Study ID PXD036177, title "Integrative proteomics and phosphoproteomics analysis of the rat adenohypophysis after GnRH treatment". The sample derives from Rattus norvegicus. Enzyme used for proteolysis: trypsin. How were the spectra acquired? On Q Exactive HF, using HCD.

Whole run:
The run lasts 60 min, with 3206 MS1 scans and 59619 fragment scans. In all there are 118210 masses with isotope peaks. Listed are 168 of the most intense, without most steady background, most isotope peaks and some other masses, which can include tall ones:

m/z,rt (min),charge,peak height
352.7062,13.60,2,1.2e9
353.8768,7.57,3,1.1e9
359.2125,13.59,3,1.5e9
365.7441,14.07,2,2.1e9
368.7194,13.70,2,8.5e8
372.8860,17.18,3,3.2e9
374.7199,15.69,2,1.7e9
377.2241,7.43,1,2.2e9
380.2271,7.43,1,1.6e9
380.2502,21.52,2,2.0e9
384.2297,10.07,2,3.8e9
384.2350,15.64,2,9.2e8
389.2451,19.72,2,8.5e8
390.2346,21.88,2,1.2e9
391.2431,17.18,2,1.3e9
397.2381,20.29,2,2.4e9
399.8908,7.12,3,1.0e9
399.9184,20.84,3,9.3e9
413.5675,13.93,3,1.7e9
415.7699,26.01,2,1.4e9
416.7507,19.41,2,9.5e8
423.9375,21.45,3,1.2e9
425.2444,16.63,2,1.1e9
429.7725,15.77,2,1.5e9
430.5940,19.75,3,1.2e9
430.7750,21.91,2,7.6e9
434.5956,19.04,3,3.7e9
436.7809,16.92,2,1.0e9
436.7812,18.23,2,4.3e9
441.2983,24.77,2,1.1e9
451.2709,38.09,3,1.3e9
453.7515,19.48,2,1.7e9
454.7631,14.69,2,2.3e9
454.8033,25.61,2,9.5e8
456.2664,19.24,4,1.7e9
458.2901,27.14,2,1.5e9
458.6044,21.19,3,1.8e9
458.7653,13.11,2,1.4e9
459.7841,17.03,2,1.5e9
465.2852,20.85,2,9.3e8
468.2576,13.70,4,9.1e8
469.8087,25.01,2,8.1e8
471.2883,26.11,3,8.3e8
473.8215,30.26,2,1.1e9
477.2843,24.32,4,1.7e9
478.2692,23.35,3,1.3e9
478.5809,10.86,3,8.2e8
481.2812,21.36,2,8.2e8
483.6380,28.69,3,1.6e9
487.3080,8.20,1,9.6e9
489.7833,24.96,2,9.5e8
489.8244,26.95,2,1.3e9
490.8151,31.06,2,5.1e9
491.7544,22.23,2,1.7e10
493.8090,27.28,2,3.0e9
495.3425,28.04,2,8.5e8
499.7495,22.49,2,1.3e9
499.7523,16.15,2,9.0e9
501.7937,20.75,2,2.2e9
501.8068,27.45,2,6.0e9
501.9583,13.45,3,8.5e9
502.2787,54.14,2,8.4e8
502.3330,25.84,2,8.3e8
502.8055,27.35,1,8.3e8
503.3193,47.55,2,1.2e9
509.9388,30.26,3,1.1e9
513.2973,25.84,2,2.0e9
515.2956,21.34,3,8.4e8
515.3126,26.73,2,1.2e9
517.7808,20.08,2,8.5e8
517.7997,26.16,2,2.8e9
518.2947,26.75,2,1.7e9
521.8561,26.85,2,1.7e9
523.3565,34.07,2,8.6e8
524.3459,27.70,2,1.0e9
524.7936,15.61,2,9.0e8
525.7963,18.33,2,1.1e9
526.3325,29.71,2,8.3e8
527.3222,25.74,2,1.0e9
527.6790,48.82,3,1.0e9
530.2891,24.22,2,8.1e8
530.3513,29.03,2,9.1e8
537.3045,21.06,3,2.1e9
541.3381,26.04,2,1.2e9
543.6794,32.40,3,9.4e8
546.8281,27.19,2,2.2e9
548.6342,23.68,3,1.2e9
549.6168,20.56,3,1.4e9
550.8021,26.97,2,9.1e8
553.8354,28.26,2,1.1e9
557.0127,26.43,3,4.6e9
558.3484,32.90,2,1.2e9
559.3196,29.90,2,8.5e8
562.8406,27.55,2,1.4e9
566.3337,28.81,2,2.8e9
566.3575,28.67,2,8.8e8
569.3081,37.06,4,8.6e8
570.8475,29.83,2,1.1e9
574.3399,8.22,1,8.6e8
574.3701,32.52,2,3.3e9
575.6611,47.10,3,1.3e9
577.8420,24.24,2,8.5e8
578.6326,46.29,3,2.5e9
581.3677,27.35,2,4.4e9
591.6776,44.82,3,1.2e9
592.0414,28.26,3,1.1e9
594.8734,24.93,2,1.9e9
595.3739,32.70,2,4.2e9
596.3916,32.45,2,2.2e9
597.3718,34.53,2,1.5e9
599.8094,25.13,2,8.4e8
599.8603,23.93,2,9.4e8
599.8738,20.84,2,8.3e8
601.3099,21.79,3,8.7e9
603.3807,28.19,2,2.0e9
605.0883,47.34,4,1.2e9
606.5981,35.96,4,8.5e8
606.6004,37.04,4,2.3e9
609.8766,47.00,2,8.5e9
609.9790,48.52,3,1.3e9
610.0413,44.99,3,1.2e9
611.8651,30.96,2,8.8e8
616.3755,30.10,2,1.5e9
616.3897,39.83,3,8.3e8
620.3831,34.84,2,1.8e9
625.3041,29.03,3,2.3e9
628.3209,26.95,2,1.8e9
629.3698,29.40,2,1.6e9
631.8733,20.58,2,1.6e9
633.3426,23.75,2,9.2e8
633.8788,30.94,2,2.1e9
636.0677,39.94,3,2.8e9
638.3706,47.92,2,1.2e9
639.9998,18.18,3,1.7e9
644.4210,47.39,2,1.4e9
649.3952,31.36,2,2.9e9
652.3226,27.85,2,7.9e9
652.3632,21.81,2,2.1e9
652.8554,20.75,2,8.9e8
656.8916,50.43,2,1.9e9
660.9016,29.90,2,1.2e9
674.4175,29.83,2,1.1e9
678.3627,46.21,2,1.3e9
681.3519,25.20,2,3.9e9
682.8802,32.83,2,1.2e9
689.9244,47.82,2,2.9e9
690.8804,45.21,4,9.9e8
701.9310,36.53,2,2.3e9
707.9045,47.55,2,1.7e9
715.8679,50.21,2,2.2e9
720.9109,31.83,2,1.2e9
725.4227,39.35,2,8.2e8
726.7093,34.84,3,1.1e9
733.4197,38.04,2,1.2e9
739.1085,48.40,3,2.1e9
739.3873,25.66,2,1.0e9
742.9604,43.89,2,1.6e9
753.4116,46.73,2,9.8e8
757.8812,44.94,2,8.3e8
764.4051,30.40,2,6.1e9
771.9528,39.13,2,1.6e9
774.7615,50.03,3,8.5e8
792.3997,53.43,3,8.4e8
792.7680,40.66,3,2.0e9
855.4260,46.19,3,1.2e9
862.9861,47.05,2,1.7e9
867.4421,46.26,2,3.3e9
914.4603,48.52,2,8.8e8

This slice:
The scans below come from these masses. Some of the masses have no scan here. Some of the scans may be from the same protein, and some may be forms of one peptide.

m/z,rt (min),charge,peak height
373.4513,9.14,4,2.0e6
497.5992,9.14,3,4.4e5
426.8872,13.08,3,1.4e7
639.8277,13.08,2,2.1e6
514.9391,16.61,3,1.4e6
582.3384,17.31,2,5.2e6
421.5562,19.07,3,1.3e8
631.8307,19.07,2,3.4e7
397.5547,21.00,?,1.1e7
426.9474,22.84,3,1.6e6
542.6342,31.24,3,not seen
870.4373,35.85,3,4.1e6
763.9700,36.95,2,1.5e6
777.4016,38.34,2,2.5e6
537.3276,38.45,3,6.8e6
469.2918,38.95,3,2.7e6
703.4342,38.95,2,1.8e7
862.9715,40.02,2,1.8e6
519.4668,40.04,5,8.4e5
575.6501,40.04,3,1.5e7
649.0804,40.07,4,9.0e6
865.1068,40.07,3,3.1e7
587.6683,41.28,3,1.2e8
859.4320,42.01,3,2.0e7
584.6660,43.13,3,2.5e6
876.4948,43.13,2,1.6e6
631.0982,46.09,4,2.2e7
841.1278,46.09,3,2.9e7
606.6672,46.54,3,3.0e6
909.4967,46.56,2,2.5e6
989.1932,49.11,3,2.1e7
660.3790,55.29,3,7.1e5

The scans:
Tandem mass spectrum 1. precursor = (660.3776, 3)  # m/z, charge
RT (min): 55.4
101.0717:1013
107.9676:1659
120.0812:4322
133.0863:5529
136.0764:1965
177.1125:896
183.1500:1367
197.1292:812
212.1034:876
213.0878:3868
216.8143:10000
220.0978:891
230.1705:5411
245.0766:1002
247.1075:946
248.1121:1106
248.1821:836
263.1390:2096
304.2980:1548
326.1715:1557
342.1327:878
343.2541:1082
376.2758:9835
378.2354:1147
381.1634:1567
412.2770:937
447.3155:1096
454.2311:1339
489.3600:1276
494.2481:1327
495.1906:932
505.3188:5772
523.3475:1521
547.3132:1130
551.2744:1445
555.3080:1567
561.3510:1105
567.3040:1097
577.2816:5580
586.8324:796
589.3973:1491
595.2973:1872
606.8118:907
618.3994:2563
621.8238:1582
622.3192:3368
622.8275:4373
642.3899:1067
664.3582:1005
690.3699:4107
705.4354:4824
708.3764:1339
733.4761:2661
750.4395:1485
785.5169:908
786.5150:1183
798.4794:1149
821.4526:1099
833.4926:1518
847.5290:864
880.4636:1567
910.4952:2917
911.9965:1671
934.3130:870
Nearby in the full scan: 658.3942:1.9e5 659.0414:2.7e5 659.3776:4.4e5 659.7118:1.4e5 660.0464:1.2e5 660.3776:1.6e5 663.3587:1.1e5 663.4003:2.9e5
Annotation:
m/z 376.2758: y1 +K[TMT6plex]
m/z 505.3188: y2 +E
m/z 618.3994: y3 +L
m/z 705.4354: y4 +S
m/z 833.4926: y5 +Q
m/z 381.1634: b1 +[TMT6plex]-C[Trioxidation]
m/z 494.2481: b2 +L
m/z 595.2973: b3 +T
m/z 708.3764: b4 +L
m/z 577.2816: b3-H2O
m/z 690.3699: b4-H2O
m/z 567.3040: a3
m/z 326.1715: int. LPD
m/z 454.2311: int. PDLQ
m/z 101.0717: Q immonium
m/z 230.1705: tag ion
Candidates, best first:
1. [TMT6plex]-C[Trioxidation]LTLLPDLQSLEK[TMT6plex] (90%)
Protein: Telomerase protein component 1 (Tep1, O08653)

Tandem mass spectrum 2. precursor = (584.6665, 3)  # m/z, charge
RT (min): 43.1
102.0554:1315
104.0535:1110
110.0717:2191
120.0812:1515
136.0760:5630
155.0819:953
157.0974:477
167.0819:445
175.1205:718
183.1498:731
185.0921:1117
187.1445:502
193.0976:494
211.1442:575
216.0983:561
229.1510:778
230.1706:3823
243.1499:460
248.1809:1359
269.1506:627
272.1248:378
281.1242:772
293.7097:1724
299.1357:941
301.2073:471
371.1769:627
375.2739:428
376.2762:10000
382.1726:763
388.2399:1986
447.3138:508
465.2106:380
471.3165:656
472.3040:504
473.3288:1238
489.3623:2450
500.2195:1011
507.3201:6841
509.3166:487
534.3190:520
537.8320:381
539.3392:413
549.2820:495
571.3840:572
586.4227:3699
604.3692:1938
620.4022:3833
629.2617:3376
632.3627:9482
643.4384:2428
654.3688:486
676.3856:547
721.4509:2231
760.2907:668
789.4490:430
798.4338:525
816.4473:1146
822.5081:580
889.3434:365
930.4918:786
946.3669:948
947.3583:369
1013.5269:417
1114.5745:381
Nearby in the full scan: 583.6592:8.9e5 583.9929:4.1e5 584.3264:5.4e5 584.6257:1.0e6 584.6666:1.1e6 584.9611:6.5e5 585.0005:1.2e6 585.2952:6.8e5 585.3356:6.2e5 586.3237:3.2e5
Annotation:
m/z 376.2762: y1 +K[TMT6plex]
m/z 507.3201: y2 +M
m/z 620.4022: y3 +L
m/z 721.4509: y4 +T
m/z 301.2073: b1 +[TMT6plex]-A
m/z 388.2399: b2 +S
m/z 632.3627: b4 +PF
m/z 816.4473: b6 +PS
m/z 930.4918: b7 +N
m/z 798.4338: b6-H2O
m/z 1013.5269: b8-H2O
m/z 1114.5745: b9-H2O
m/z 604.3692: a4
m/z 157.0974: int. SP-CO
m/z 167.0819: int. SP-H2O
m/z 185.0921: int. SP
m/z 216.0983: int. NT
m/z 281.1242: int. PSN-H2O
m/z 299.1357: int. PSN
m/z 104.0535: M immonium
m/z 120.0812: F immonium
m/z 230.1706: tag ion
Candidates, best first:
1. [TMT6plex]-ASPFPSNTTLMK[TMT6plex] (99%)
Protein: Telomerase protein component 1 (Tep1, O08653)

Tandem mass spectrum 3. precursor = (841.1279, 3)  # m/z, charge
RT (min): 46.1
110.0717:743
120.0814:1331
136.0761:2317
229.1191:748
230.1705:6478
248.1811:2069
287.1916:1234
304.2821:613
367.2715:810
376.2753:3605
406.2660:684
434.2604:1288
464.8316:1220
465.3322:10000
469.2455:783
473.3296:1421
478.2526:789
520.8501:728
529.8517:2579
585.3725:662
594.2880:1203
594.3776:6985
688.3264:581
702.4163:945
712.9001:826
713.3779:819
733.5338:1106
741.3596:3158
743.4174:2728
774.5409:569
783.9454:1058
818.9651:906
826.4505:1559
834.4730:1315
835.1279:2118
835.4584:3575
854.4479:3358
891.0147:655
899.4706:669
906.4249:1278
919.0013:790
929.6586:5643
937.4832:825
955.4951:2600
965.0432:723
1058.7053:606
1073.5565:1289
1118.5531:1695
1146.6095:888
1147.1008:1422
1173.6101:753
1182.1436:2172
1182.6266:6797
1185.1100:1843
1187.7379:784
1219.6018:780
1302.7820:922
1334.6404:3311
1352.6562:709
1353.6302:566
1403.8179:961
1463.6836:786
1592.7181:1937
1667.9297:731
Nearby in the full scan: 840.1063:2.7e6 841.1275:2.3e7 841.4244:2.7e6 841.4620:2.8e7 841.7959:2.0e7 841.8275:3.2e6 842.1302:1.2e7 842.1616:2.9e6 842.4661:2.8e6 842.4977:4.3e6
Annotation:
m/z 376.2753: y1 +K[TMT6plex]
m/z 733.5338: y2 +K[TMT6plex]
m/z 367.2715: y2++
m/z 929.6586: y4 +PV
m/z 465.3322: y4++
m/z 1058.7053: y5 +E
m/z 529.8517: y5++
m/z 1187.7379: y6 +E
m/z 594.3776: y6++
m/z 1302.7820: y7 +D
m/z 1403.8179: y8 +T
m/z 702.4163: y8++
m/z 783.9454: y9++ +Y
m/z 1667.9297: y10 +T
m/z 834.4730: y10++
m/z 891.0147: y11++ +I
m/z 287.1916: b1 +[TMT6plex]-G
m/z 434.2604: b2 +F
m/z 594.2880: b3 +C[Carbamidomethyl]
m/z 741.3596: b4 +F
m/z 854.4479: b5 +I
m/z 955.4951: b6 +T
m/z 1118.5531: b7 +Y
m/z 1219.6018: b8 +T
m/z 1334.6404: b9 +D
m/z 1463.6836: b10 +E
m/z 1592.7181: b11 +E
m/z 1073.5565: b14++ +PVK[TMT6plex]
m/z 520.8501: y5-H2O++
m/z 585.3725: y6-H2O++
m/z 937.4832: b6-H2O
m/z 406.2660: a2
m/z 826.4505: a5
m/z 835.1279: p-H2O+++
m/z 835.4584: p-NH3+++
m/z 120.0814: F immonium
m/z 136.0761: Y immonium
m/z 230.1705: tag ion
Candidates, best first:
1. [TMT6plex]-GFC[Carbamidomethyl]FITYTDEEPVK[TMT6plex]K[TMT6plex] (99%)
Protein: Heterogeneous nuclear ribonucleoprotein D-like (Hnrnpdl, Q3SWU3)

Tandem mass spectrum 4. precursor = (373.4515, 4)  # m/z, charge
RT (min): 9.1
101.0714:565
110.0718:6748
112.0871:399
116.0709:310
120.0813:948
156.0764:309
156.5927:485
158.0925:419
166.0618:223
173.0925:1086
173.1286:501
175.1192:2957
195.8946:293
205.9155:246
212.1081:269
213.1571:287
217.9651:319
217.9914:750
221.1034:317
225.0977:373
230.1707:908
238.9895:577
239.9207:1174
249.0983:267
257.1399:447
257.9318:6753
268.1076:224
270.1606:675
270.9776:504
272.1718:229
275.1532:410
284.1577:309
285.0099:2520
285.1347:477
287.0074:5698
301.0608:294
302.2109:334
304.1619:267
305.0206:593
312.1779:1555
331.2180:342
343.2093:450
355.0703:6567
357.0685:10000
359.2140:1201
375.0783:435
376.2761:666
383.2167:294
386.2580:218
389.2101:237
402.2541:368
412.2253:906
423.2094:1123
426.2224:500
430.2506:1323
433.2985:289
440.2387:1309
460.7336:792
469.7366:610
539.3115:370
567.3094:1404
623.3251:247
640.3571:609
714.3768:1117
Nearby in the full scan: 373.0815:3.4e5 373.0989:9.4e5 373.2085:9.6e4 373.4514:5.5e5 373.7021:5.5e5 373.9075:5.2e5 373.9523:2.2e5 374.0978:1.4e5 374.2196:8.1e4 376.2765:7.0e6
Annotation:
m/z 175.1192: y1 +R
m/z 312.1779: y2 +H
m/z 156.5927: y2++
m/z 440.2387: y3 +Q
m/z 640.3571: y5 +SL
m/z 389.2101: y6++ +H
m/z 359.2140: b1 +[TMT6plex]-E
m/z 430.2506: b2 +A
m/z 567.3094: b3 +H
m/z 284.1577: b3++
m/z 714.3768: b4 +F
m/z 426.2224: b5++ +H
m/z 469.7366: b6++ +S
m/z 158.0925: y1-NH3
m/z 423.2094: y3-NH3
m/z 212.1081: y3-NH3++
m/z 623.3251: y5-NH3
m/z 275.1532: b3-H2O++
m/z 460.7336: b6-H2O++
m/z 331.2180: a1
m/z 402.2541: a2
m/z 539.3115: a3
m/z 101.0714: Q immonium
m/z 110.0718: H immonium
m/z 112.0871: R-NH3 immonium
m/z 120.0813: F immonium
m/z 230.1707: tag ion
Candidates, best first:
1. [TMT6plex]-EAHFHSLQHR (99%)
Protein: VCP nuclear cofactor family member 1 (Vcf1, A0A0G2KAE7)

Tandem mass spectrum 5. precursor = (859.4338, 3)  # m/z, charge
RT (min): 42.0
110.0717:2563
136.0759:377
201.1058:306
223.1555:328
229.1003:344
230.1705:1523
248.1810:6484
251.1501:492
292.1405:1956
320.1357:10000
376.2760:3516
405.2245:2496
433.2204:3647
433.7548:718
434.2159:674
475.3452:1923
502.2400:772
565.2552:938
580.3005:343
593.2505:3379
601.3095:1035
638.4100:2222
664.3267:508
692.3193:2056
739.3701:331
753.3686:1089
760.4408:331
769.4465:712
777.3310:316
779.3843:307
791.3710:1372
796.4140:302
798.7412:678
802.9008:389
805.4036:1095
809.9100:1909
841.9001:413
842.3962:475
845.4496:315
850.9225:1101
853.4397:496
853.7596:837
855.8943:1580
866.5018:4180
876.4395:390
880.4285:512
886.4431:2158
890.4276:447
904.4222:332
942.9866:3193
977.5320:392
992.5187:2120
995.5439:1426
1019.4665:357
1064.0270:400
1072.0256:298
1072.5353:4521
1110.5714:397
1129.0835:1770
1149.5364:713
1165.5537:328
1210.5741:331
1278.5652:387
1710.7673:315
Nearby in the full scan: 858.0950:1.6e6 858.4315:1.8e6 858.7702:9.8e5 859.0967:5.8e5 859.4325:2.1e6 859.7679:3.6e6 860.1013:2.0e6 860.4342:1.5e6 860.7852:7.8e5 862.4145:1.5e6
Annotation:
m/z 376.2760: y1 +K[TMT6plex]
m/z 475.3452: y2 +V
m/z 638.4100: y3 +Y
m/z 769.4465: y4 +M
m/z 866.5018: y5 +P
m/z 433.7548: y5++
m/z 995.5439: y6 +E
m/z 1110.5714: y7 +D
m/z 791.3710: b12++
m/z 1710.7673: b13 +E
m/z 855.8943: b13++
m/z 904.4222: b14++ +P
m/z 977.5320: y6-H2O
m/z 853.7596: p-NH3+++
m/z 110.0717: H immonium
m/z 136.0759: Y immonium
m/z 230.1705: tag ion
Candidates, best first:
1. [TMT6plex]-QAHLC[Carbamidomethyl]VLASN[Ammonia-loss]C[Carbamidomethyl]DEPMYVK[TMT6plex] (20%)
2. [TMT6plex]-Q[Ammonia-loss]AHLC[Carbamidomethyl]VLASNC[Carbamidomethyl]DEPMYVK[TMT6plex] (20%)
The site of the modification is ambiguous.
Protein: Small ribosomal subunit protein eS12 (Rps12, P63324), if the peptide is right

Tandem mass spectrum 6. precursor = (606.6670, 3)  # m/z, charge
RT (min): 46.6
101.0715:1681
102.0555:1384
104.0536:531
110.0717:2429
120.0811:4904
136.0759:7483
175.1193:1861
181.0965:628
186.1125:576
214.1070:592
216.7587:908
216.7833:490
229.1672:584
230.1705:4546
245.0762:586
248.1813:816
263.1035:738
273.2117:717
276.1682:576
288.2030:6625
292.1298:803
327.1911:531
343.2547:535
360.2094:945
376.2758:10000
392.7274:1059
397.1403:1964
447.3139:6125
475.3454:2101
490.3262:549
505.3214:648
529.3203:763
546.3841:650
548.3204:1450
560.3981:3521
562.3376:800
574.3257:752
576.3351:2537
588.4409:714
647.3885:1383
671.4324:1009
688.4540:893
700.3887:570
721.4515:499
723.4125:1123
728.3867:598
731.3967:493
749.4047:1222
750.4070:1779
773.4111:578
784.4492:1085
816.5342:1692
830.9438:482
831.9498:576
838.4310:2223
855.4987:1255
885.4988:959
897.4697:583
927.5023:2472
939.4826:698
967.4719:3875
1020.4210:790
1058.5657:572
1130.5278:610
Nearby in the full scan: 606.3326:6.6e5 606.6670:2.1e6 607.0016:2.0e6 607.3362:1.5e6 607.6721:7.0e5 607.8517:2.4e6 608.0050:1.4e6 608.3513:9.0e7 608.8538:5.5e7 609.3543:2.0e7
Annotation:
m/z 376.2758: y1 +K[TMT6plex]
m/z 447.3139: y2 +A
m/z 560.3981: y3 +L
m/z 688.4540: y4 +Q
m/z 576.3351: b3 +[TMT6plex]-FAQ
m/z 838.4310: b5 +FD
m/z 967.4719: b6 +E
m/z 1130.5278: b7 +Y
m/z 671.4324: y4-NH3
m/z 939.4826: a6
m/z 245.0762: int. DE
m/z 263.1035: int. FD
m/z 292.1298: int. YQ
m/z 101.0715: Q immonium
m/z 102.0555: E immonium
m/z 120.0811: F immonium
m/z 136.0759: Y immonium
m/z 230.1705: tag ion
Candidates, best first:
1. [TMT6plex]-FAQFDEYQLAK[TMT6plex] (99%)
Protein: Telomerase protein component 1 (Tep1, O08653)

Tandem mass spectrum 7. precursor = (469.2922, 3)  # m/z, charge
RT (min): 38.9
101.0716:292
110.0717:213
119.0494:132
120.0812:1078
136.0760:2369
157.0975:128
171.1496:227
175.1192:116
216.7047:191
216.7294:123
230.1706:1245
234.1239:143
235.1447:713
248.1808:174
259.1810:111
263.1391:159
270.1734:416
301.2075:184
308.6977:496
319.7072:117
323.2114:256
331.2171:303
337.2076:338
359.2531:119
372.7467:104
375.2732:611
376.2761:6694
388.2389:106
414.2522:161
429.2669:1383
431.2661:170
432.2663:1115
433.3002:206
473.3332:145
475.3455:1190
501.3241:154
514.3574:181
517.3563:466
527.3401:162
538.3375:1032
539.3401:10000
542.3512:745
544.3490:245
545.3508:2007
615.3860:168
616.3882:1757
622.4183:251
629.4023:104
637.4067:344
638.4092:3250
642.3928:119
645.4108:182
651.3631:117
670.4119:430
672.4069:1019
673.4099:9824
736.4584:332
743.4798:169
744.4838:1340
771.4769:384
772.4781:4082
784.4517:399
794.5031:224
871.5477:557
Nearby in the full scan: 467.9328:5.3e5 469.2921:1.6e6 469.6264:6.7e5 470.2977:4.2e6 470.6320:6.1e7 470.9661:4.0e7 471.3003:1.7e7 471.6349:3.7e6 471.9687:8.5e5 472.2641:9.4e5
Annotation:
m/z 376.2761: y1 +K[TMT6plex]
m/z 475.3455: y2 +V
m/z 622.4183: y3 +F
m/z 736.4584: y4 +N
m/z 301.2075: b1 +[TMT6plex]-A
m/z 429.2669: b2 +Q
m/z 542.3512: b3 +L
m/z 670.4119: b4 +Q
m/z 784.4517: b5 +N
m/z 359.2531: y1-NH3
m/z 514.3574: a3
m/z 101.0716: Q immonium
m/z 120.0812: F immonium
m/z 230.1706: tag ion
Candidates, best first:
1. [TMT6plex]-AQLQNFVK[TMT6plex] (99%)
Protein: Arf-GAP with coiled-coil, ANK repeat and PH domain-containing protein 2 (Acap2, Q5FVC7)

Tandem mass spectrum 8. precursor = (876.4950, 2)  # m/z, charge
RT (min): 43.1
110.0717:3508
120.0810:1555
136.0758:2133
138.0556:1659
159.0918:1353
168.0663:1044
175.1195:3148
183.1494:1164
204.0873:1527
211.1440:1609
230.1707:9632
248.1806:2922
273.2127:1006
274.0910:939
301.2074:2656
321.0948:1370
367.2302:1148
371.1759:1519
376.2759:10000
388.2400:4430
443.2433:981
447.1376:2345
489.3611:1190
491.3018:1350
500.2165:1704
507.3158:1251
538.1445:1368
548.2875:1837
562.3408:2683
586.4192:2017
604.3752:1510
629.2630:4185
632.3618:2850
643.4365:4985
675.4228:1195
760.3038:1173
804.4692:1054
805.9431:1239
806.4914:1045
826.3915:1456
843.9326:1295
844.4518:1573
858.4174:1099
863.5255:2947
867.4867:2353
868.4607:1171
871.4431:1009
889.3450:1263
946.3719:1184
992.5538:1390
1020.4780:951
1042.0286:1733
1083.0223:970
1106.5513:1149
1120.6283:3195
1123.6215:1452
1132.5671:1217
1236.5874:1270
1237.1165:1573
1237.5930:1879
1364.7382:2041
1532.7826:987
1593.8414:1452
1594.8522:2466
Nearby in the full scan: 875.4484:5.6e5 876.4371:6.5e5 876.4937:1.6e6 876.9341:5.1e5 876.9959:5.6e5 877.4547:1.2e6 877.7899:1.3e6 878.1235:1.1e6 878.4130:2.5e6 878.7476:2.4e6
Same neutral mass as scan 2, at another charge and at about the same time. Shared peaks include scan 2's b1, b2, b4, y1 and y2.
Annotation:
m/z 376.2759: y1 +K[TMT6plex]
m/z 507.3158: y2 +M
m/z 1120.6283: y8
m/z 1364.7382: y10 +PF
m/z 301.2074: b1 +[TMT6plex]-A
m/z 388.2400: b2 +S
m/z 632.3618: b4 +PF
m/z 273.2127: a1
m/z 867.4867: p-H2O++
m/z 120.0810: F immonium
m/z 230.1707: tag ion
Candidates, best first:
1. [TMT6plex]-ASPFPSNTTLMK[TMT6plex] (99%)
Protein: Telomerase protein component 1 (Tep1, O08653)

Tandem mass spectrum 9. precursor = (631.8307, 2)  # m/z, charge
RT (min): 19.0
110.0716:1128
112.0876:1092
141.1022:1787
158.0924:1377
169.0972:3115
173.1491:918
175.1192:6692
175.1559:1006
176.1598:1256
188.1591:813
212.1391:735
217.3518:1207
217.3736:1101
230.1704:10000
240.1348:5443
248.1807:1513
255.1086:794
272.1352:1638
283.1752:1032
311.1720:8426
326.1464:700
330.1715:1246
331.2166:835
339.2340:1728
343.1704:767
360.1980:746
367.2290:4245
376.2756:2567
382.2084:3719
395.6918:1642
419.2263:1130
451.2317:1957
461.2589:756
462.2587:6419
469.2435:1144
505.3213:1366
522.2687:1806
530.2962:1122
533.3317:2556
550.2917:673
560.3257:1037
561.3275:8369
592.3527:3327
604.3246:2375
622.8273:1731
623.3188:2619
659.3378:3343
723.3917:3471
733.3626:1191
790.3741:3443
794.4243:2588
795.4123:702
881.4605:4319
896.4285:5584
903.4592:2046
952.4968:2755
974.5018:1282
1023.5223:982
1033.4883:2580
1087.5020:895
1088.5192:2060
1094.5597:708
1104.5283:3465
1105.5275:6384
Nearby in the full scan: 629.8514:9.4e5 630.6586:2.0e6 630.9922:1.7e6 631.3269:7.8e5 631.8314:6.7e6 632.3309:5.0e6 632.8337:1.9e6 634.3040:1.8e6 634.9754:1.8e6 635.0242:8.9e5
Annotation:
m/z 175.1192: y1 +R
m/z 360.1980: y3 +AN
m/z 604.3246: y5 +ML
m/z 733.3626: y6 +E
m/z 896.4285: y7 +Y
m/z 367.2290: b1 +[TMT6plex]-H
m/z 530.2962: b2 +Y
m/z 659.3378: b3 +E
m/z 790.3741: b4 +M
m/z 395.6918: b4++
m/z 903.4592: b5 +L
m/z 974.5018: b6 +A
m/z 158.0924: y1-NH3
m/z 272.1352: y2-NH3
m/z 343.1704: y3-NH3
m/z 339.2340: a1
m/z 622.8273: p-H2O++
m/z 623.3188: p-NH3++
m/z 110.0716: H immonium
m/z 112.0876: R-NH3 immonium
m/z 230.1704: tag ion
Candidates, best first:
1. [TMT6plex]-HYEMLANR (99%)
Protein: Protein transport protein SEC23 (Sec23b, A0A8I5ZKS5)

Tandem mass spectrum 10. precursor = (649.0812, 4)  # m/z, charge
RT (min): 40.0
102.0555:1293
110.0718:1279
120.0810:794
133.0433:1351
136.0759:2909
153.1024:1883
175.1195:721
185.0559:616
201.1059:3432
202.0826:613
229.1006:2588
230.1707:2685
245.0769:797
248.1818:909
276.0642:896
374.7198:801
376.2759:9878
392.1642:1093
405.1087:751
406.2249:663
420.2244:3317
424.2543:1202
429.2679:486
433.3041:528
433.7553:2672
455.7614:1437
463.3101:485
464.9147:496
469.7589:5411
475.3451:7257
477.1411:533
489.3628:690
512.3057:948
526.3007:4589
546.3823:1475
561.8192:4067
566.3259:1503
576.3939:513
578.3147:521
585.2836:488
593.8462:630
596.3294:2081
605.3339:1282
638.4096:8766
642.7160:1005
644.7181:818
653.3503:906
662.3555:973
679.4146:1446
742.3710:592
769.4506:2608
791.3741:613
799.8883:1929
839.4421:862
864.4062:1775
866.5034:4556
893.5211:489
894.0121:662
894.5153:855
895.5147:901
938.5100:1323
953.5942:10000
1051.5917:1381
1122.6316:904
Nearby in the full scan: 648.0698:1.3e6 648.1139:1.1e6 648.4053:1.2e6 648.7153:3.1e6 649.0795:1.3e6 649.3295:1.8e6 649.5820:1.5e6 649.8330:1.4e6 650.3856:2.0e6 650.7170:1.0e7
Annotation:
m/z 376.2759: y1 +K[TMT6plex]
m/z 475.3451: y2 +V
m/z 638.4096: y3 +Y
m/z 769.4506: y4 +M
m/z 866.5034: y5 +P
m/z 433.7553: y5++
m/z 429.2679: b2 +[TMT6plex]-QA
m/z 566.3259: b3 +H
m/z 679.4146: b4 +L
m/z 839.4421: b5 +C[Carbamidomethyl]
m/z 420.2244: b5++
m/z 938.5100: b6 +V
m/z 469.7589: b6++
m/z 1051.5917: b7 +L
m/z 526.3007: b7++
m/z 1122.6316: b8 +A
m/z 561.8192: b8++
m/z 605.3339: b9++ +S
m/z 662.3555: b10++ +N
m/z 742.3710: b11++ +C[Carbamidomethyl]
m/z 799.8883: b12++ +D
m/z 864.4062: b13++ +E
m/z 596.3294: b9-H2O++
m/z 653.3503: b10-H2O++
m/z 791.3741: b12-NH3++
m/z 201.1059: int. PM-CO
m/z 202.0826: int. SN
m/z 229.1006: int. PM
m/z 245.0769: int. DE
m/z 276.0642: int. C[Carbamidomethyl]D
m/z 392.1642: int. PMY
m/z 405.1087: int. C[Carbamidomethyl]DE
m/z 477.1411: int. SNC[Carbamidomethyl]D
m/z 102.0555: E immonium
m/z 110.0718: H immonium
m/z 133.0433: C(cam) immonium
m/z 136.0759: Y immonium
m/z 230.1707: tag ion
Candidates, best first:
1. [TMT6plex]-QAHLC[Carbamidomethyl]VLASNC[Carbamidomethyl]DEPMYVK[TMT6plex] (99%)
Protein: Small ribosomal subunit protein eS12 (Rps12, P63324)

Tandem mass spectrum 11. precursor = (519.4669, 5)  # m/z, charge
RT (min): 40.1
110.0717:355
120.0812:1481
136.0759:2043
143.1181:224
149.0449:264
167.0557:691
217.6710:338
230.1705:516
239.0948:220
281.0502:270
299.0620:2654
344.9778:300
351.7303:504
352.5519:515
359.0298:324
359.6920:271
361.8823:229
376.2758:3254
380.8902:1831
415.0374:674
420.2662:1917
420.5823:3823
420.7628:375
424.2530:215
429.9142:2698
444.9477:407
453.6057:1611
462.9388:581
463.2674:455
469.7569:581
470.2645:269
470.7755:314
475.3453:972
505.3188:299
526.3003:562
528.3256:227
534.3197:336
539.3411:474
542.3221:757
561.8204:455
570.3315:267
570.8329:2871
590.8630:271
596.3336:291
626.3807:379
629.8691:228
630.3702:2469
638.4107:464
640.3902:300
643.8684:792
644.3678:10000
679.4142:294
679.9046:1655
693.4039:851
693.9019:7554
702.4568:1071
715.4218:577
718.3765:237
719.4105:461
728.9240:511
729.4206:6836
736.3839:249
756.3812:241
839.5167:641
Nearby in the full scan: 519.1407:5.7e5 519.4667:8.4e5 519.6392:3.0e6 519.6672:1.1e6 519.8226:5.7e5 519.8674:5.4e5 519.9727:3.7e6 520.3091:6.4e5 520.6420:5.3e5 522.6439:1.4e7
The same neutral mass as scan 10, in a different charge state and at about the same time. The peaks in common include scan 10's b4, b6++, b7++, b8++, y1, y2 and y3.
Annotation:
m/z 376.2758: y1 +K[TMT6plex]
m/z 475.3453: y2 +V
m/z 638.4107: y3 +Y
m/z 679.4142: b4
m/z 469.7569: b6++ +C[Carbamidomethyl]V
m/z 526.3003: b7++ +L
m/z 561.8204: b8++ +A
m/z 596.3336: b9-H2O++
m/z 110.0717: H immonium
m/z 136.0759: Y immonium
m/z 230.1705: tag ion
Candidates, best first:
1. [TMT6plex]-QAHLC[Carbamidomethyl]VLASNC[Carbamidomethyl]DEPMYVK[TMT6plex] (90%)
Protein: Small ribosomal subunit protein eS12 (Rps12, P63324)

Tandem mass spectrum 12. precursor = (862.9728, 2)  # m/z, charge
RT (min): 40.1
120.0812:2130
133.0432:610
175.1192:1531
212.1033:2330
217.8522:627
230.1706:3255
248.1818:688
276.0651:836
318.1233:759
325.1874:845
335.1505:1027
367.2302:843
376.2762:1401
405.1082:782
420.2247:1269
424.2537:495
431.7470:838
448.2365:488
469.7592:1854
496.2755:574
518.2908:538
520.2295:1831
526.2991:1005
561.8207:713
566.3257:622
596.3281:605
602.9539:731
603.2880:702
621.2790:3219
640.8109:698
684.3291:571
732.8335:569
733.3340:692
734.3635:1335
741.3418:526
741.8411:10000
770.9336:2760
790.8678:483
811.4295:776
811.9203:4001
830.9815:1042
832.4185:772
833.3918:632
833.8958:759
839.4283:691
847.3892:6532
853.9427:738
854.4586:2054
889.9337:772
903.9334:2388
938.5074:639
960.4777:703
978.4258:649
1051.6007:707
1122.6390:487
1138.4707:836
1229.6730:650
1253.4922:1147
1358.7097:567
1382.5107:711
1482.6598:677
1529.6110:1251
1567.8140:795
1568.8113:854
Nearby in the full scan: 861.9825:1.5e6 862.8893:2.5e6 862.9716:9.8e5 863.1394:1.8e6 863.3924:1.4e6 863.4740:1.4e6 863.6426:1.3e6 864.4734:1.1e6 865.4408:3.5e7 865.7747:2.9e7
Annotation:
m/z 175.1192: y1 +R
m/z 335.1505: y2 +C[Carbamidomethyl]
m/z 448.2365: y3 +I
m/z 1229.6730: y10
m/z 1358.7097: y11 +E
m/z 367.2302: b1 +[TMT6plex]-H
m/z 496.2755: b2 +E
m/z 518.2908: b7++
m/z 318.1233: y2-NH3
m/z 566.3257: b8-NH3++
m/z 854.4586: p-NH3++
m/z 133.0432: C(cam) immonium
m/z 230.1706: tag ion
Candidates, best first:
1. [TMT6plex]-HENVVNLIEIC[Carbamidomethyl]R (90%)
Protein: Cyclin-dependent kinase 9 (Cdk9, Q641Z4)
Likely interfering peptide: [TMT6plex]-K[TMT6plex]C[Carbamidomethyl]DC[Carbamidomethyl]SGNSDPNLIFEDC[Carbamidomethyl]DEITGQC[Carbamidomethyl]R (4+), giving y4 520.2295, y5 621.2790, y6 734.3635, y9 1138.4707, y10 1253.4922, y12 1529.6110

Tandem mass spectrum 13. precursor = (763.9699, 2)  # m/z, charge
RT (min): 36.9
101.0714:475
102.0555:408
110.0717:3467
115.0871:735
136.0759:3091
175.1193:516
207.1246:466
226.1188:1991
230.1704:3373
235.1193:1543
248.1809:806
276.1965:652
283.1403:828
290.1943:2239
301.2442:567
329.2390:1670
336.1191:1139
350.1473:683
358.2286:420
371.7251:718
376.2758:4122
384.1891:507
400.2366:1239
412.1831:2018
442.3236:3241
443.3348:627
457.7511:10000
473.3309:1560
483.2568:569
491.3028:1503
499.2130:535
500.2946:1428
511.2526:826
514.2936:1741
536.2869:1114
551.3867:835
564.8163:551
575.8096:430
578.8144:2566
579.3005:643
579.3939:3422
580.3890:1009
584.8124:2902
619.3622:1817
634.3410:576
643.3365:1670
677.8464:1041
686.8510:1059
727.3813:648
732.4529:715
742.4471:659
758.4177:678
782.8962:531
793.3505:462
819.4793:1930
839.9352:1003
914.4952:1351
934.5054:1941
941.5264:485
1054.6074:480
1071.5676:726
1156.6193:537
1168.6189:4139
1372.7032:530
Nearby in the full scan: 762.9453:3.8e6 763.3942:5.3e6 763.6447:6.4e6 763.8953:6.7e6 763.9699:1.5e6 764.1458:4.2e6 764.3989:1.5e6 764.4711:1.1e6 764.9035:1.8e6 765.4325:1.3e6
Annotation:
m/z 376.2758: y1 +K[TMT6plex]
m/z 473.3309: y2 +P
m/z 358.2286: b1 +[TMT6plex]-Q
m/z 941.5264: b7
m/z 1054.6074: b8 +L
m/z 101.0714: Q immonium
m/z 102.0555: E immonium
m/z 230.1704: tag ion
Candidates, best first:
1. [TMT6plex]-QQEAALALPK[TMT6plex] (90%)
Protein: procollagen-proline 3-dioxygenase (P3h3, A0AA76ENW5)
Likely interfering peptide: [TMT6plex]-VLHYGDLEESPQGEVPHDSLQDK[TMT6plex] (4+), giving b2 442.3236, y2 491.3028, y3 619.3622, b4 742.4471, y5 819.4793, b6 914.4952, y6 934.5054, y7 1071.5676, b8 1156.6193, y8 1168.6189, b10 1372.7032

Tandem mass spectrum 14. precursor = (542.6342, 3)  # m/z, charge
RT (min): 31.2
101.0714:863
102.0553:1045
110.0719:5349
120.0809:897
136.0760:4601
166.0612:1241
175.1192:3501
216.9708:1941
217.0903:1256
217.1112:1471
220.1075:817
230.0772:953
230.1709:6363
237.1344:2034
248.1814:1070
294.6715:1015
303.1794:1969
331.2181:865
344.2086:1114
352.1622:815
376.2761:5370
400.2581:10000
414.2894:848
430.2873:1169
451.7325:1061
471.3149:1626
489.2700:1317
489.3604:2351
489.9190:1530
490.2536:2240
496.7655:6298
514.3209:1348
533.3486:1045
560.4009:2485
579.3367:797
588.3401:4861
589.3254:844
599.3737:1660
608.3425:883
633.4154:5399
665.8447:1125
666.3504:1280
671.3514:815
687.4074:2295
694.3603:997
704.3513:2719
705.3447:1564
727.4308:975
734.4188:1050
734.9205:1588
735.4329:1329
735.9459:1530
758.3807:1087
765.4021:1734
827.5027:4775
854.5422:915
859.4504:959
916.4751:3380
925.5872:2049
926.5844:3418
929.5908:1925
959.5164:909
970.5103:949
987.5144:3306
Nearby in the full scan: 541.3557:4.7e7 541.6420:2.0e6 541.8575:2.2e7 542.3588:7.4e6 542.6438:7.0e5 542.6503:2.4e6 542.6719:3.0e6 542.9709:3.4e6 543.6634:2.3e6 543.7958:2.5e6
Annotation: nothing assigned
Candidates, best first: no reliable match

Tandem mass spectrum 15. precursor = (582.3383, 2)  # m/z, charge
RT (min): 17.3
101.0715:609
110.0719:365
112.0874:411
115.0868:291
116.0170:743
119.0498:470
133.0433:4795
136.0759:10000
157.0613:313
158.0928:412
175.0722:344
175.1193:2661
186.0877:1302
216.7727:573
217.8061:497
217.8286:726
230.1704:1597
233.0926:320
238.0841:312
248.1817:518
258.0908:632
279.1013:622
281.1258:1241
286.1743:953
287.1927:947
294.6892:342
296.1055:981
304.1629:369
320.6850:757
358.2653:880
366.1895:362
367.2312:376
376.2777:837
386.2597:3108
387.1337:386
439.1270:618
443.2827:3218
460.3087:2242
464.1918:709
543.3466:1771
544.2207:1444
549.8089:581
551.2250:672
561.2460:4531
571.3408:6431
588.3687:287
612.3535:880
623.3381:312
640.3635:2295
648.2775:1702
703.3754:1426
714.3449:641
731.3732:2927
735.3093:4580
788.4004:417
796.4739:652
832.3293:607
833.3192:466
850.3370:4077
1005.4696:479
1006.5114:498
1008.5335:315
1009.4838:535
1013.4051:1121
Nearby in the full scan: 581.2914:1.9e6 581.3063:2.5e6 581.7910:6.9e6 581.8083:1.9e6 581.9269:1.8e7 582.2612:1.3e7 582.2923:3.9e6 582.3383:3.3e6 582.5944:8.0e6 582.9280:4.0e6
Annotation: nothing assigned
Candidates, best first: no peptide assigned

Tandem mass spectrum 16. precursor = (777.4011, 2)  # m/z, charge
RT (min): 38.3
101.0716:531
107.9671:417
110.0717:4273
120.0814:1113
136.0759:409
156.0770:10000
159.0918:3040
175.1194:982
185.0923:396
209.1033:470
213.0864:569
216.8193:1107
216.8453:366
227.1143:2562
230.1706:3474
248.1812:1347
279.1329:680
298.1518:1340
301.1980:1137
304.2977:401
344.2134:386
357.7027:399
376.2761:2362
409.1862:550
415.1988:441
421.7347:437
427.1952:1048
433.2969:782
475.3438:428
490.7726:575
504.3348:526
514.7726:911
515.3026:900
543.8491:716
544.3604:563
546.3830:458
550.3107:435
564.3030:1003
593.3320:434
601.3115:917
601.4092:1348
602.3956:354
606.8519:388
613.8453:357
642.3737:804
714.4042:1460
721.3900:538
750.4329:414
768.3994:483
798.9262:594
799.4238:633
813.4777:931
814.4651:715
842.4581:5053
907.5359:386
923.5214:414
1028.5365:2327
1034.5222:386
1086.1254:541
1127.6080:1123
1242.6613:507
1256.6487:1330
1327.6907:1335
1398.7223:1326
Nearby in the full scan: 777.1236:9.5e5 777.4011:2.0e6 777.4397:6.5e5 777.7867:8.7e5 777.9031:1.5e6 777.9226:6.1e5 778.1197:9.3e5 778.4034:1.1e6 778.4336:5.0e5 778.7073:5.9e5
Annotation:
m/z 156.0770: y1 +H
m/z 227.1143: y2 +A
m/z 298.1518: y3 +A
m/z 427.1952: y4 +E
m/z 344.2134: b1 +[TMT6plex]-N
m/z 601.3115: b3 +QE
m/z 714.4042: b4 +L
m/z 842.4581: b5 +Q
m/z 1028.5365: b6 +W
m/z 1127.6080: b7 +V
m/z 1256.6487: b8 +E
m/z 1327.6907: b9 +A
m/z 1398.7223: b10 +A
m/z 209.1033: y2-H2O
m/z 409.1862: y4-H2O
m/z 814.4651: a5
m/z 768.3994: p-H2O++
m/z 415.1988: int. WVE
m/z 101.0716: Q immonium
m/z 110.0717: H immonium
m/z 159.0918: W immonium
m/z 230.1706: tag ion
Candidates, best first:
1. [TMT6plex]-NQELQWVEAAH (99%)
Protein: Band 3 anion transport protein (Slc4a1, P23562)

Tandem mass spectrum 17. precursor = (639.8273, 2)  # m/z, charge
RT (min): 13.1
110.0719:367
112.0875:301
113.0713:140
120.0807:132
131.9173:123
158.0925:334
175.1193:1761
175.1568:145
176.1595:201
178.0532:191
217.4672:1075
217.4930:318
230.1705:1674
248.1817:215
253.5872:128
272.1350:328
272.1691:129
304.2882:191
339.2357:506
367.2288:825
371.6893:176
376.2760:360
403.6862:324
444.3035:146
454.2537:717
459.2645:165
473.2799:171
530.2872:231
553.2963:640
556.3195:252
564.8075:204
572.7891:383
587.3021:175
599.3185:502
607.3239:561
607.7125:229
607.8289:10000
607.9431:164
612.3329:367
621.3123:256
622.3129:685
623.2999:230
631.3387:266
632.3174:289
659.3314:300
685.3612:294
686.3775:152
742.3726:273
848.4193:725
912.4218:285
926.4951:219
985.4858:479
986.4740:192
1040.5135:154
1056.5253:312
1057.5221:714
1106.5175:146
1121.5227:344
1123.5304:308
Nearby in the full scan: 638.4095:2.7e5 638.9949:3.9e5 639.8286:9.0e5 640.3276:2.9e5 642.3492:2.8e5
Against scan 9, this peptide measures about 15.99 Da heavier. Shared peaks include scan 9's b1, b2, b3 and y1. Shifted by that mass, divided by the ion's charge: scan 9's b4++ to 403.6862, y7 to 912.4218.
Annotation:
m/z 175.1193: y1 +R
m/z 473.2799: y4 +LAN
m/z 912.4218: y7 +YEM[Oxidation]
m/z 367.2288: b1 +[TMT6plex]-H
m/z 530.2872: b2 +Y
m/z 659.3314: b3 +E
m/z 403.6862: b4++ +M[Oxidation]
m/z 158.0925: y1-NH3
m/z 272.1350: y2-NH3
m/z 556.3195: y5-CH4SO
m/z 685.3612: y6-CH4SO
m/z 848.4193: y7-CH4SO
m/z 742.3726: b4-CH4SO
m/z 339.2357: a1
m/z 631.3387: a3
m/z 607.8289: p-CH4SO++
m/z 110.0719: H immonium
m/z 112.0875: R-NH3 immonium
m/z 230.1705: tag ion
Candidates, best first:
1. [TMT6plex]-HYEM[Oxidation]LANR (98%)
Protein: Protein transport protein SEC23 (Sec23b, A0A8I5ZKS5)

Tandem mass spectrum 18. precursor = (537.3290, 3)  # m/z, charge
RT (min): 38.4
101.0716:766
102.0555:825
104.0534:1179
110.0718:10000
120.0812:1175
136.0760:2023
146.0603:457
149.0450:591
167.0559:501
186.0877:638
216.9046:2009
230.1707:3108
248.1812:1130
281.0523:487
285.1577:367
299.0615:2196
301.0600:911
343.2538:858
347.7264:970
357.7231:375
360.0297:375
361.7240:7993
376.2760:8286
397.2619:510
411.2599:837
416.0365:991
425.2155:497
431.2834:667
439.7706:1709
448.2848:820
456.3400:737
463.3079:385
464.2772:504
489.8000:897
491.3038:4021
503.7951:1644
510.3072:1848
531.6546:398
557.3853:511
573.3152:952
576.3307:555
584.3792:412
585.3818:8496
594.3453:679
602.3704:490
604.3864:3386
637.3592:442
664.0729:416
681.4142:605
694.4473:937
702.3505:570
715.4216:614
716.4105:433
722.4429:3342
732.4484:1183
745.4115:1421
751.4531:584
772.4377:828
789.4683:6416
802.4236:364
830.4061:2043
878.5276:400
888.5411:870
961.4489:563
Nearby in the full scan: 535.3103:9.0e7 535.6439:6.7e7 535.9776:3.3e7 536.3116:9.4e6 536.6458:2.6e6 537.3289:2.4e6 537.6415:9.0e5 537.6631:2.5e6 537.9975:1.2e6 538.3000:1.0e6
Annotation:
m/z 376.2760: y1 +K[TMT6plex]
m/z 491.3038: y2 +D
m/z 604.3864: y3 +L
m/z 732.4484: y4 +Q
m/z 789.4683: y5 +G
m/z 888.5411: y6 +V
m/z 343.2538: b1 +[TMT6plex]-L
m/z 456.3400: b2 +L
m/z 585.3818: b3 +E
m/z 722.4429: b4 +H
m/z 361.7240: b4++
m/z 411.2599: b5++ +V
m/z 878.5276: b6 +G
m/z 439.7706: b6++
m/z 503.7951: b7++ +Q
m/z 715.4216: y4-NH3
m/z 357.7231: y4-H2O++
m/z 772.4377: y5-NH3
m/z 557.3853: a3
m/z 694.4473: a4
m/z 531.6546: p-NH3+++
m/z 186.0877: int. GQ
m/z 285.1577: int. VGQ
m/z 101.0716: Q immonium
m/z 102.0555: E immonium
m/z 110.0718: H immonium
m/z 230.1707: tag ion
Candidates, best first:
1. [TMT6plex]-LLEHVGQLDK[TMT6plex] (99%)
Protein: Telomerase protein component 1 (Tep1, O08653)

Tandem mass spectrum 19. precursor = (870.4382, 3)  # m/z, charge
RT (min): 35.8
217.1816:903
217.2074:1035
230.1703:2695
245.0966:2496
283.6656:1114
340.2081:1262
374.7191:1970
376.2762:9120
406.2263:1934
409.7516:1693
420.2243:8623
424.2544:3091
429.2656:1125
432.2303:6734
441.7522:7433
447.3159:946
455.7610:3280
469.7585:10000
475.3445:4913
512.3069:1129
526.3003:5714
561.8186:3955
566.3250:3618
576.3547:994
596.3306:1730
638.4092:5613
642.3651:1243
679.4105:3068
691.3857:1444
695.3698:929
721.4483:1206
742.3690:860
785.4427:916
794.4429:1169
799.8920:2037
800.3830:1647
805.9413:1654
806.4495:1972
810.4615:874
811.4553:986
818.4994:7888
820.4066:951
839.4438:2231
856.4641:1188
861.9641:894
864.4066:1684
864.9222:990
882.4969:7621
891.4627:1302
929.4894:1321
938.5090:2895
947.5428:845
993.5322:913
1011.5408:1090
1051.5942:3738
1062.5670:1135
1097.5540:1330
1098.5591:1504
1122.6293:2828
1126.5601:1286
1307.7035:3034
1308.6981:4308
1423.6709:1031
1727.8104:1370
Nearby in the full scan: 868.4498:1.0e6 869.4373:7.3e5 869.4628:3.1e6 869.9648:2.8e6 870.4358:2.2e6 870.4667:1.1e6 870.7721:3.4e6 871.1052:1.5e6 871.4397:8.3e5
Relative to scan 11, the neutral mass is about 15.99 Da heavier. The peaks in common include that scan's b4, b6++, b7++, b8++, y1, y2 and y3.
Annotation:
m/z 376.2762: y1 +K[TMT6plex]
m/z 475.3445: y2 +V
m/z 638.4092: y3 +Y
m/z 785.4427: y4 +M[Oxidation]
m/z 882.4969: y5 +P
m/z 441.7522: y5++
m/z 1011.5408: y6 +E
m/z 1126.5601: y7 +D
m/z 429.2656: b2 +[TMT6plex]-QA
m/z 566.3250: b3 +H
m/z 283.6656: b3++
m/z 679.4105: b4 +L
m/z 340.2081: b4++
m/z 839.4438: b5 +C[Carbamidomethyl]
m/z 420.2243: b5++
m/z 938.5090: b6 +V
m/z 469.7585: b6++
m/z 1051.5942: b7 +L
m/z 526.3003: b7++
m/z 1122.6293: b8 +A
m/z 561.8186: b8++
m/z 742.3690: b11++ +SNC[Carbamidomethyl]
m/z 799.8920: b12++ +D
m/z 1727.8104: b13 +E
m/z 864.4066: b13++
m/z 721.4483: y4-CH4SO
m/z 818.4994: y5-CH4SO
m/z 409.7516: y5-CH4SO++
m/z 947.5428: y6-CH4SO
m/z 993.5322: y6-H2O
m/z 1062.5670: y7-CH4SO
m/z 1423.6709: y10-CH4SO
m/z 596.3306: b9-H2O++
m/z 245.0966: int. PM[Oxidation]
m/z 230.1703: tag ion
Candidates, best first:
1. [TMT6plex]-QAHLC[Carbamidomethyl]VLASNC[Carbamidomethyl]DEPM[Oxidation]YVK[TMT6plex] (99%)
Protein: Small ribosomal subunit protein eS12 (Rps12, P63324)

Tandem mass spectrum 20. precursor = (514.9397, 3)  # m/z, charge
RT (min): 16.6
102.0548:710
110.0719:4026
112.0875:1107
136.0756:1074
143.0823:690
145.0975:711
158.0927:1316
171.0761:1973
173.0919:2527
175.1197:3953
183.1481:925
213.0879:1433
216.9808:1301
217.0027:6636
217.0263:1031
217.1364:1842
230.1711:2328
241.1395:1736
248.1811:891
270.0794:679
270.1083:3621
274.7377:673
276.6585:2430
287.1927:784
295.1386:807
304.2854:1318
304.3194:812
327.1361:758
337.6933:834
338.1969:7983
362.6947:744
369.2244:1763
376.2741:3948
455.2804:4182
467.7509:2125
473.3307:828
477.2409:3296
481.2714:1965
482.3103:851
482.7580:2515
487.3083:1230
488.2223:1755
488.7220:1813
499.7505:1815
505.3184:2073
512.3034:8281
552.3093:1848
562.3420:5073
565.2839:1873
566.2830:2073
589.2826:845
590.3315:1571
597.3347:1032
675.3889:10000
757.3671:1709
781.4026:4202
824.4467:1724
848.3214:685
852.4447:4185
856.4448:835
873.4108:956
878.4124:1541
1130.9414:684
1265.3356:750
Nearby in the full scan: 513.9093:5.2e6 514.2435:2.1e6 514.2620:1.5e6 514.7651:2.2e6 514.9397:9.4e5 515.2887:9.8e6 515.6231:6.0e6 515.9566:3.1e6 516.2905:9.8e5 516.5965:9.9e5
Annotation:
m/z 175.1197: y1 +R
m/z 477.2409: y5
m/z 590.3315: y6 +I
m/z 878.4124: y8 +C[Carbamidomethyl]Q
m/z 481.2714: b2 +[TMT6plex]-NH
m/z 241.1395: b2++
m/z 552.3093: b3 +A
m/z 276.6585: b3++
m/z 158.0927: y1-NH3
m/z 110.0719: H immonium
m/z 112.0875: R-NH3 immonium
m/z 230.1711: tag ion
Candidates, best first:
1. [TMT6plex]-NHALC[Carbamidomethyl]QISAGSR (99%)
Protein: C-Jun-amino-terminal kinase-interacting protein 3 (Mapk8ip3, E9PSK7)

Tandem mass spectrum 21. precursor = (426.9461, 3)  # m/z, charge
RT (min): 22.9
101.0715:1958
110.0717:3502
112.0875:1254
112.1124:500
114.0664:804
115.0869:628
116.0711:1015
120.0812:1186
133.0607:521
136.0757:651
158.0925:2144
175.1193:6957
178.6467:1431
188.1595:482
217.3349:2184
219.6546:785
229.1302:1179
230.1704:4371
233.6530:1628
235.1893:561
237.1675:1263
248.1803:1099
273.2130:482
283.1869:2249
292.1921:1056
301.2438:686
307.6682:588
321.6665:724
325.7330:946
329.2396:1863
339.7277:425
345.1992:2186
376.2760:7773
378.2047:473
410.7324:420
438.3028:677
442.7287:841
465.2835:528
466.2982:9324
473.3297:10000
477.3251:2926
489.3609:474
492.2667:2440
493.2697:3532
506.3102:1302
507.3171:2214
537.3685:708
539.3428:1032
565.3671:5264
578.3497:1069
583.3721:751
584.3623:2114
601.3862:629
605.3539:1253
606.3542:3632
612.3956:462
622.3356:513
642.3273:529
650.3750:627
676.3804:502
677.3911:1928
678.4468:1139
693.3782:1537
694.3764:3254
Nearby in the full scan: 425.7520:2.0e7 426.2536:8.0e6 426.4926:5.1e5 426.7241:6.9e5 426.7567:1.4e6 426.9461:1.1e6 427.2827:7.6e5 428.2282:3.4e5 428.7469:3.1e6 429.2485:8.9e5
Annotation:
m/z 376.2760: y1 +K[TMT6plex]
m/z 473.3297: y2 +P
m/z 237.1675: y2++
m/z 601.3862: y3 +Q
m/z 329.2396: b1 +[TMT6plex]-V
m/z 466.2982: b2 +H
m/z 233.6530: b2++
m/z 565.3671: b3 +V
m/z 283.1869: b3++
m/z 678.4468: b4 +I
m/z 339.7277: b4++
m/z 584.3623: y3-NH3
m/z 301.2438: a1
m/z 438.3028: a2
m/z 537.3685: a3
m/z 101.0715: Q immonium
m/z 110.0717: H immonium
m/z 230.1704: tag ion
Candidates, best first:
1. [TMT6plex]-VHVIQPK[TMT6plex] (90%)
Protein: C-Jun-amino-terminal kinase-interacting protein 3 (Mapk8ip3, E9PSK7)

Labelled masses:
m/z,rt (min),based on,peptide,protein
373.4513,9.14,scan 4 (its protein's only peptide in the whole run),[TMT6plex]-EAHFHSLQHR,Vcf1 (rests on one peptide)
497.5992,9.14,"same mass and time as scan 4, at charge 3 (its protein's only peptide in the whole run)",[TMT6plex]-EAHFHSLQHR,Vcf1 (rests on one peptide)
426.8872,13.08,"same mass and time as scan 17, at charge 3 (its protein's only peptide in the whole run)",[TMT6plex]-HYEM[Oxidation]LANR,Sec23b (rests on one peptide)
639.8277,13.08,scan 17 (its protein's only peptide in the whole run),[TMT6plex]-HYEM[Oxidation]LANR,Sec23b (rests on one peptide)
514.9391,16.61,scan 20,[TMT6plex]-NHALC[Carbamidomethyl]QISAGSR,Mapk8ip3
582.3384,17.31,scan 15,unassigned,-
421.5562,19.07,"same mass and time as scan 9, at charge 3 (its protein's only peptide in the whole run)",[TMT6plex]-HYEMLANR,Sec23b (rests on one peptide)
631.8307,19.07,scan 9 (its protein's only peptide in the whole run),[TMT6plex]-HYEMLANR,Sec23b (rests on one peptide)
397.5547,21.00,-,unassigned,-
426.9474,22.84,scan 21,[TMT6plex]-VHVIQPK[TMT6plex],Mapk8ip3
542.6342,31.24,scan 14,unassigned,-
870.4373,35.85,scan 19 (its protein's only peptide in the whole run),[TMT6plex]-QAHLC[Carbamidomethyl]VLASNC[Carbamidomethyl]DEPM[Oxidation]YVK[TMT6plex],Rps12 (rests on one peptide)
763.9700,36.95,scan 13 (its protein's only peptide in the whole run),[TMT6plex]-QQEAALALPK[TMT6plex],P3h3 (rests on one peptide)
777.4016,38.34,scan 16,[TMT6plex]-NQELQWVEAAH,Slc4a1
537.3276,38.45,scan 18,[TMT6plex]-LLEHVGQLDK[TMT6plex],Tep1
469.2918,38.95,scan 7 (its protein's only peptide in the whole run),[TMT6plex]-AQLQNFVK[TMT6plex],Acap2 (rests on one peptide)
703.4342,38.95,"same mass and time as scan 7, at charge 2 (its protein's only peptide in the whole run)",[TMT6plex]-AQLQNFVK[TMT6plex],Acap2 (rests on one peptide)
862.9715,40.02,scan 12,[TMT6plex]-HENVVNLIEIC[Carbamidomethyl]R,Cdk9
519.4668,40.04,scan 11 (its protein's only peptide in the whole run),[TMT6plex]-QAHLC[Carbamidomethyl]VLASNC[Carbamidomethyl]DEPMYVK[TMT6plex],Rps12 (rests on one peptide)
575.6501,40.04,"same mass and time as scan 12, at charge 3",[TMT6plex]-HENVVNLIEIC[Carbamidomethyl]R,Cdk9
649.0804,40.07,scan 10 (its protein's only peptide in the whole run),[TMT6plex]-QAHLC[Carbamidomethyl]VLASNC[Carbamidomethyl]DEPMYVK[TMT6plex],Rps12 (rests on one peptide)
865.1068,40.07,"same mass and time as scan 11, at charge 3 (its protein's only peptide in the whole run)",[TMT6plex]-QAHLC[Carbamidomethyl]VLASNC[Carbamidomethyl]DEPMYVK[TMT6plex],Rps12 (rests on one peptide)
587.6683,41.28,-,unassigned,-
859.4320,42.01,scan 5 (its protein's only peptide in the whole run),[TMT6plex]-QAHLC[Carbamidomethyl]VLASN[Ammonia-loss]C[Carbamidomethyl]DEPMYVK[TMT6plex] (only a guess),"Rps12, if the peptide is right (rests on one peptide)"
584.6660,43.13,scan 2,[TMT6plex]-ASPFPSNTTLMK[TMT6plex],Tep1
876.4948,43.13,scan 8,[TMT6plex]-ASPFPSNTTLMK[TMT6plex],Tep1
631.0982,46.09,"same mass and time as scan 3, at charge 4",[TMT6plex]-GFC[Carbamidomethyl]FITYTDEEPVK[TMT6plex]K[TMT6plex],Hnrnpdl
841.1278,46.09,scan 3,[TMT6plex]-GFC[Carbamidomethyl]FITYTDEEPVK[TMT6plex]K[TMT6plex],Hnrnpdl
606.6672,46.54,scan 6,[TMT6plex]-FAQFDEYQLAK[TMT6plex],Tep1
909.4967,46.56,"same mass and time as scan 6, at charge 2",[TMT6plex]-FAQFDEYQLAK[TMT6plex],Tep1
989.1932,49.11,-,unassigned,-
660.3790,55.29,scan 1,[TMT6plex]-C[Trioxidation]LTLLPDLQSLEK[TMT6plex],Tep1

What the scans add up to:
- Scans 1, 2, 6, 8 and 18: 4 peptides of Telomerase protein component 1 (Tep1, O08653). These scans cover residues 81-93, 377-387, 594-605 and 865-874 of its 2629 residues.
- Scans 20 and 21: 2 peptides of C-Jun-amino-terminal kinase-interacting protein 3 (Mapk8ip3, E9PSK7). These scans cover residues 599-610 and 1053-1059 of its 1322 residues.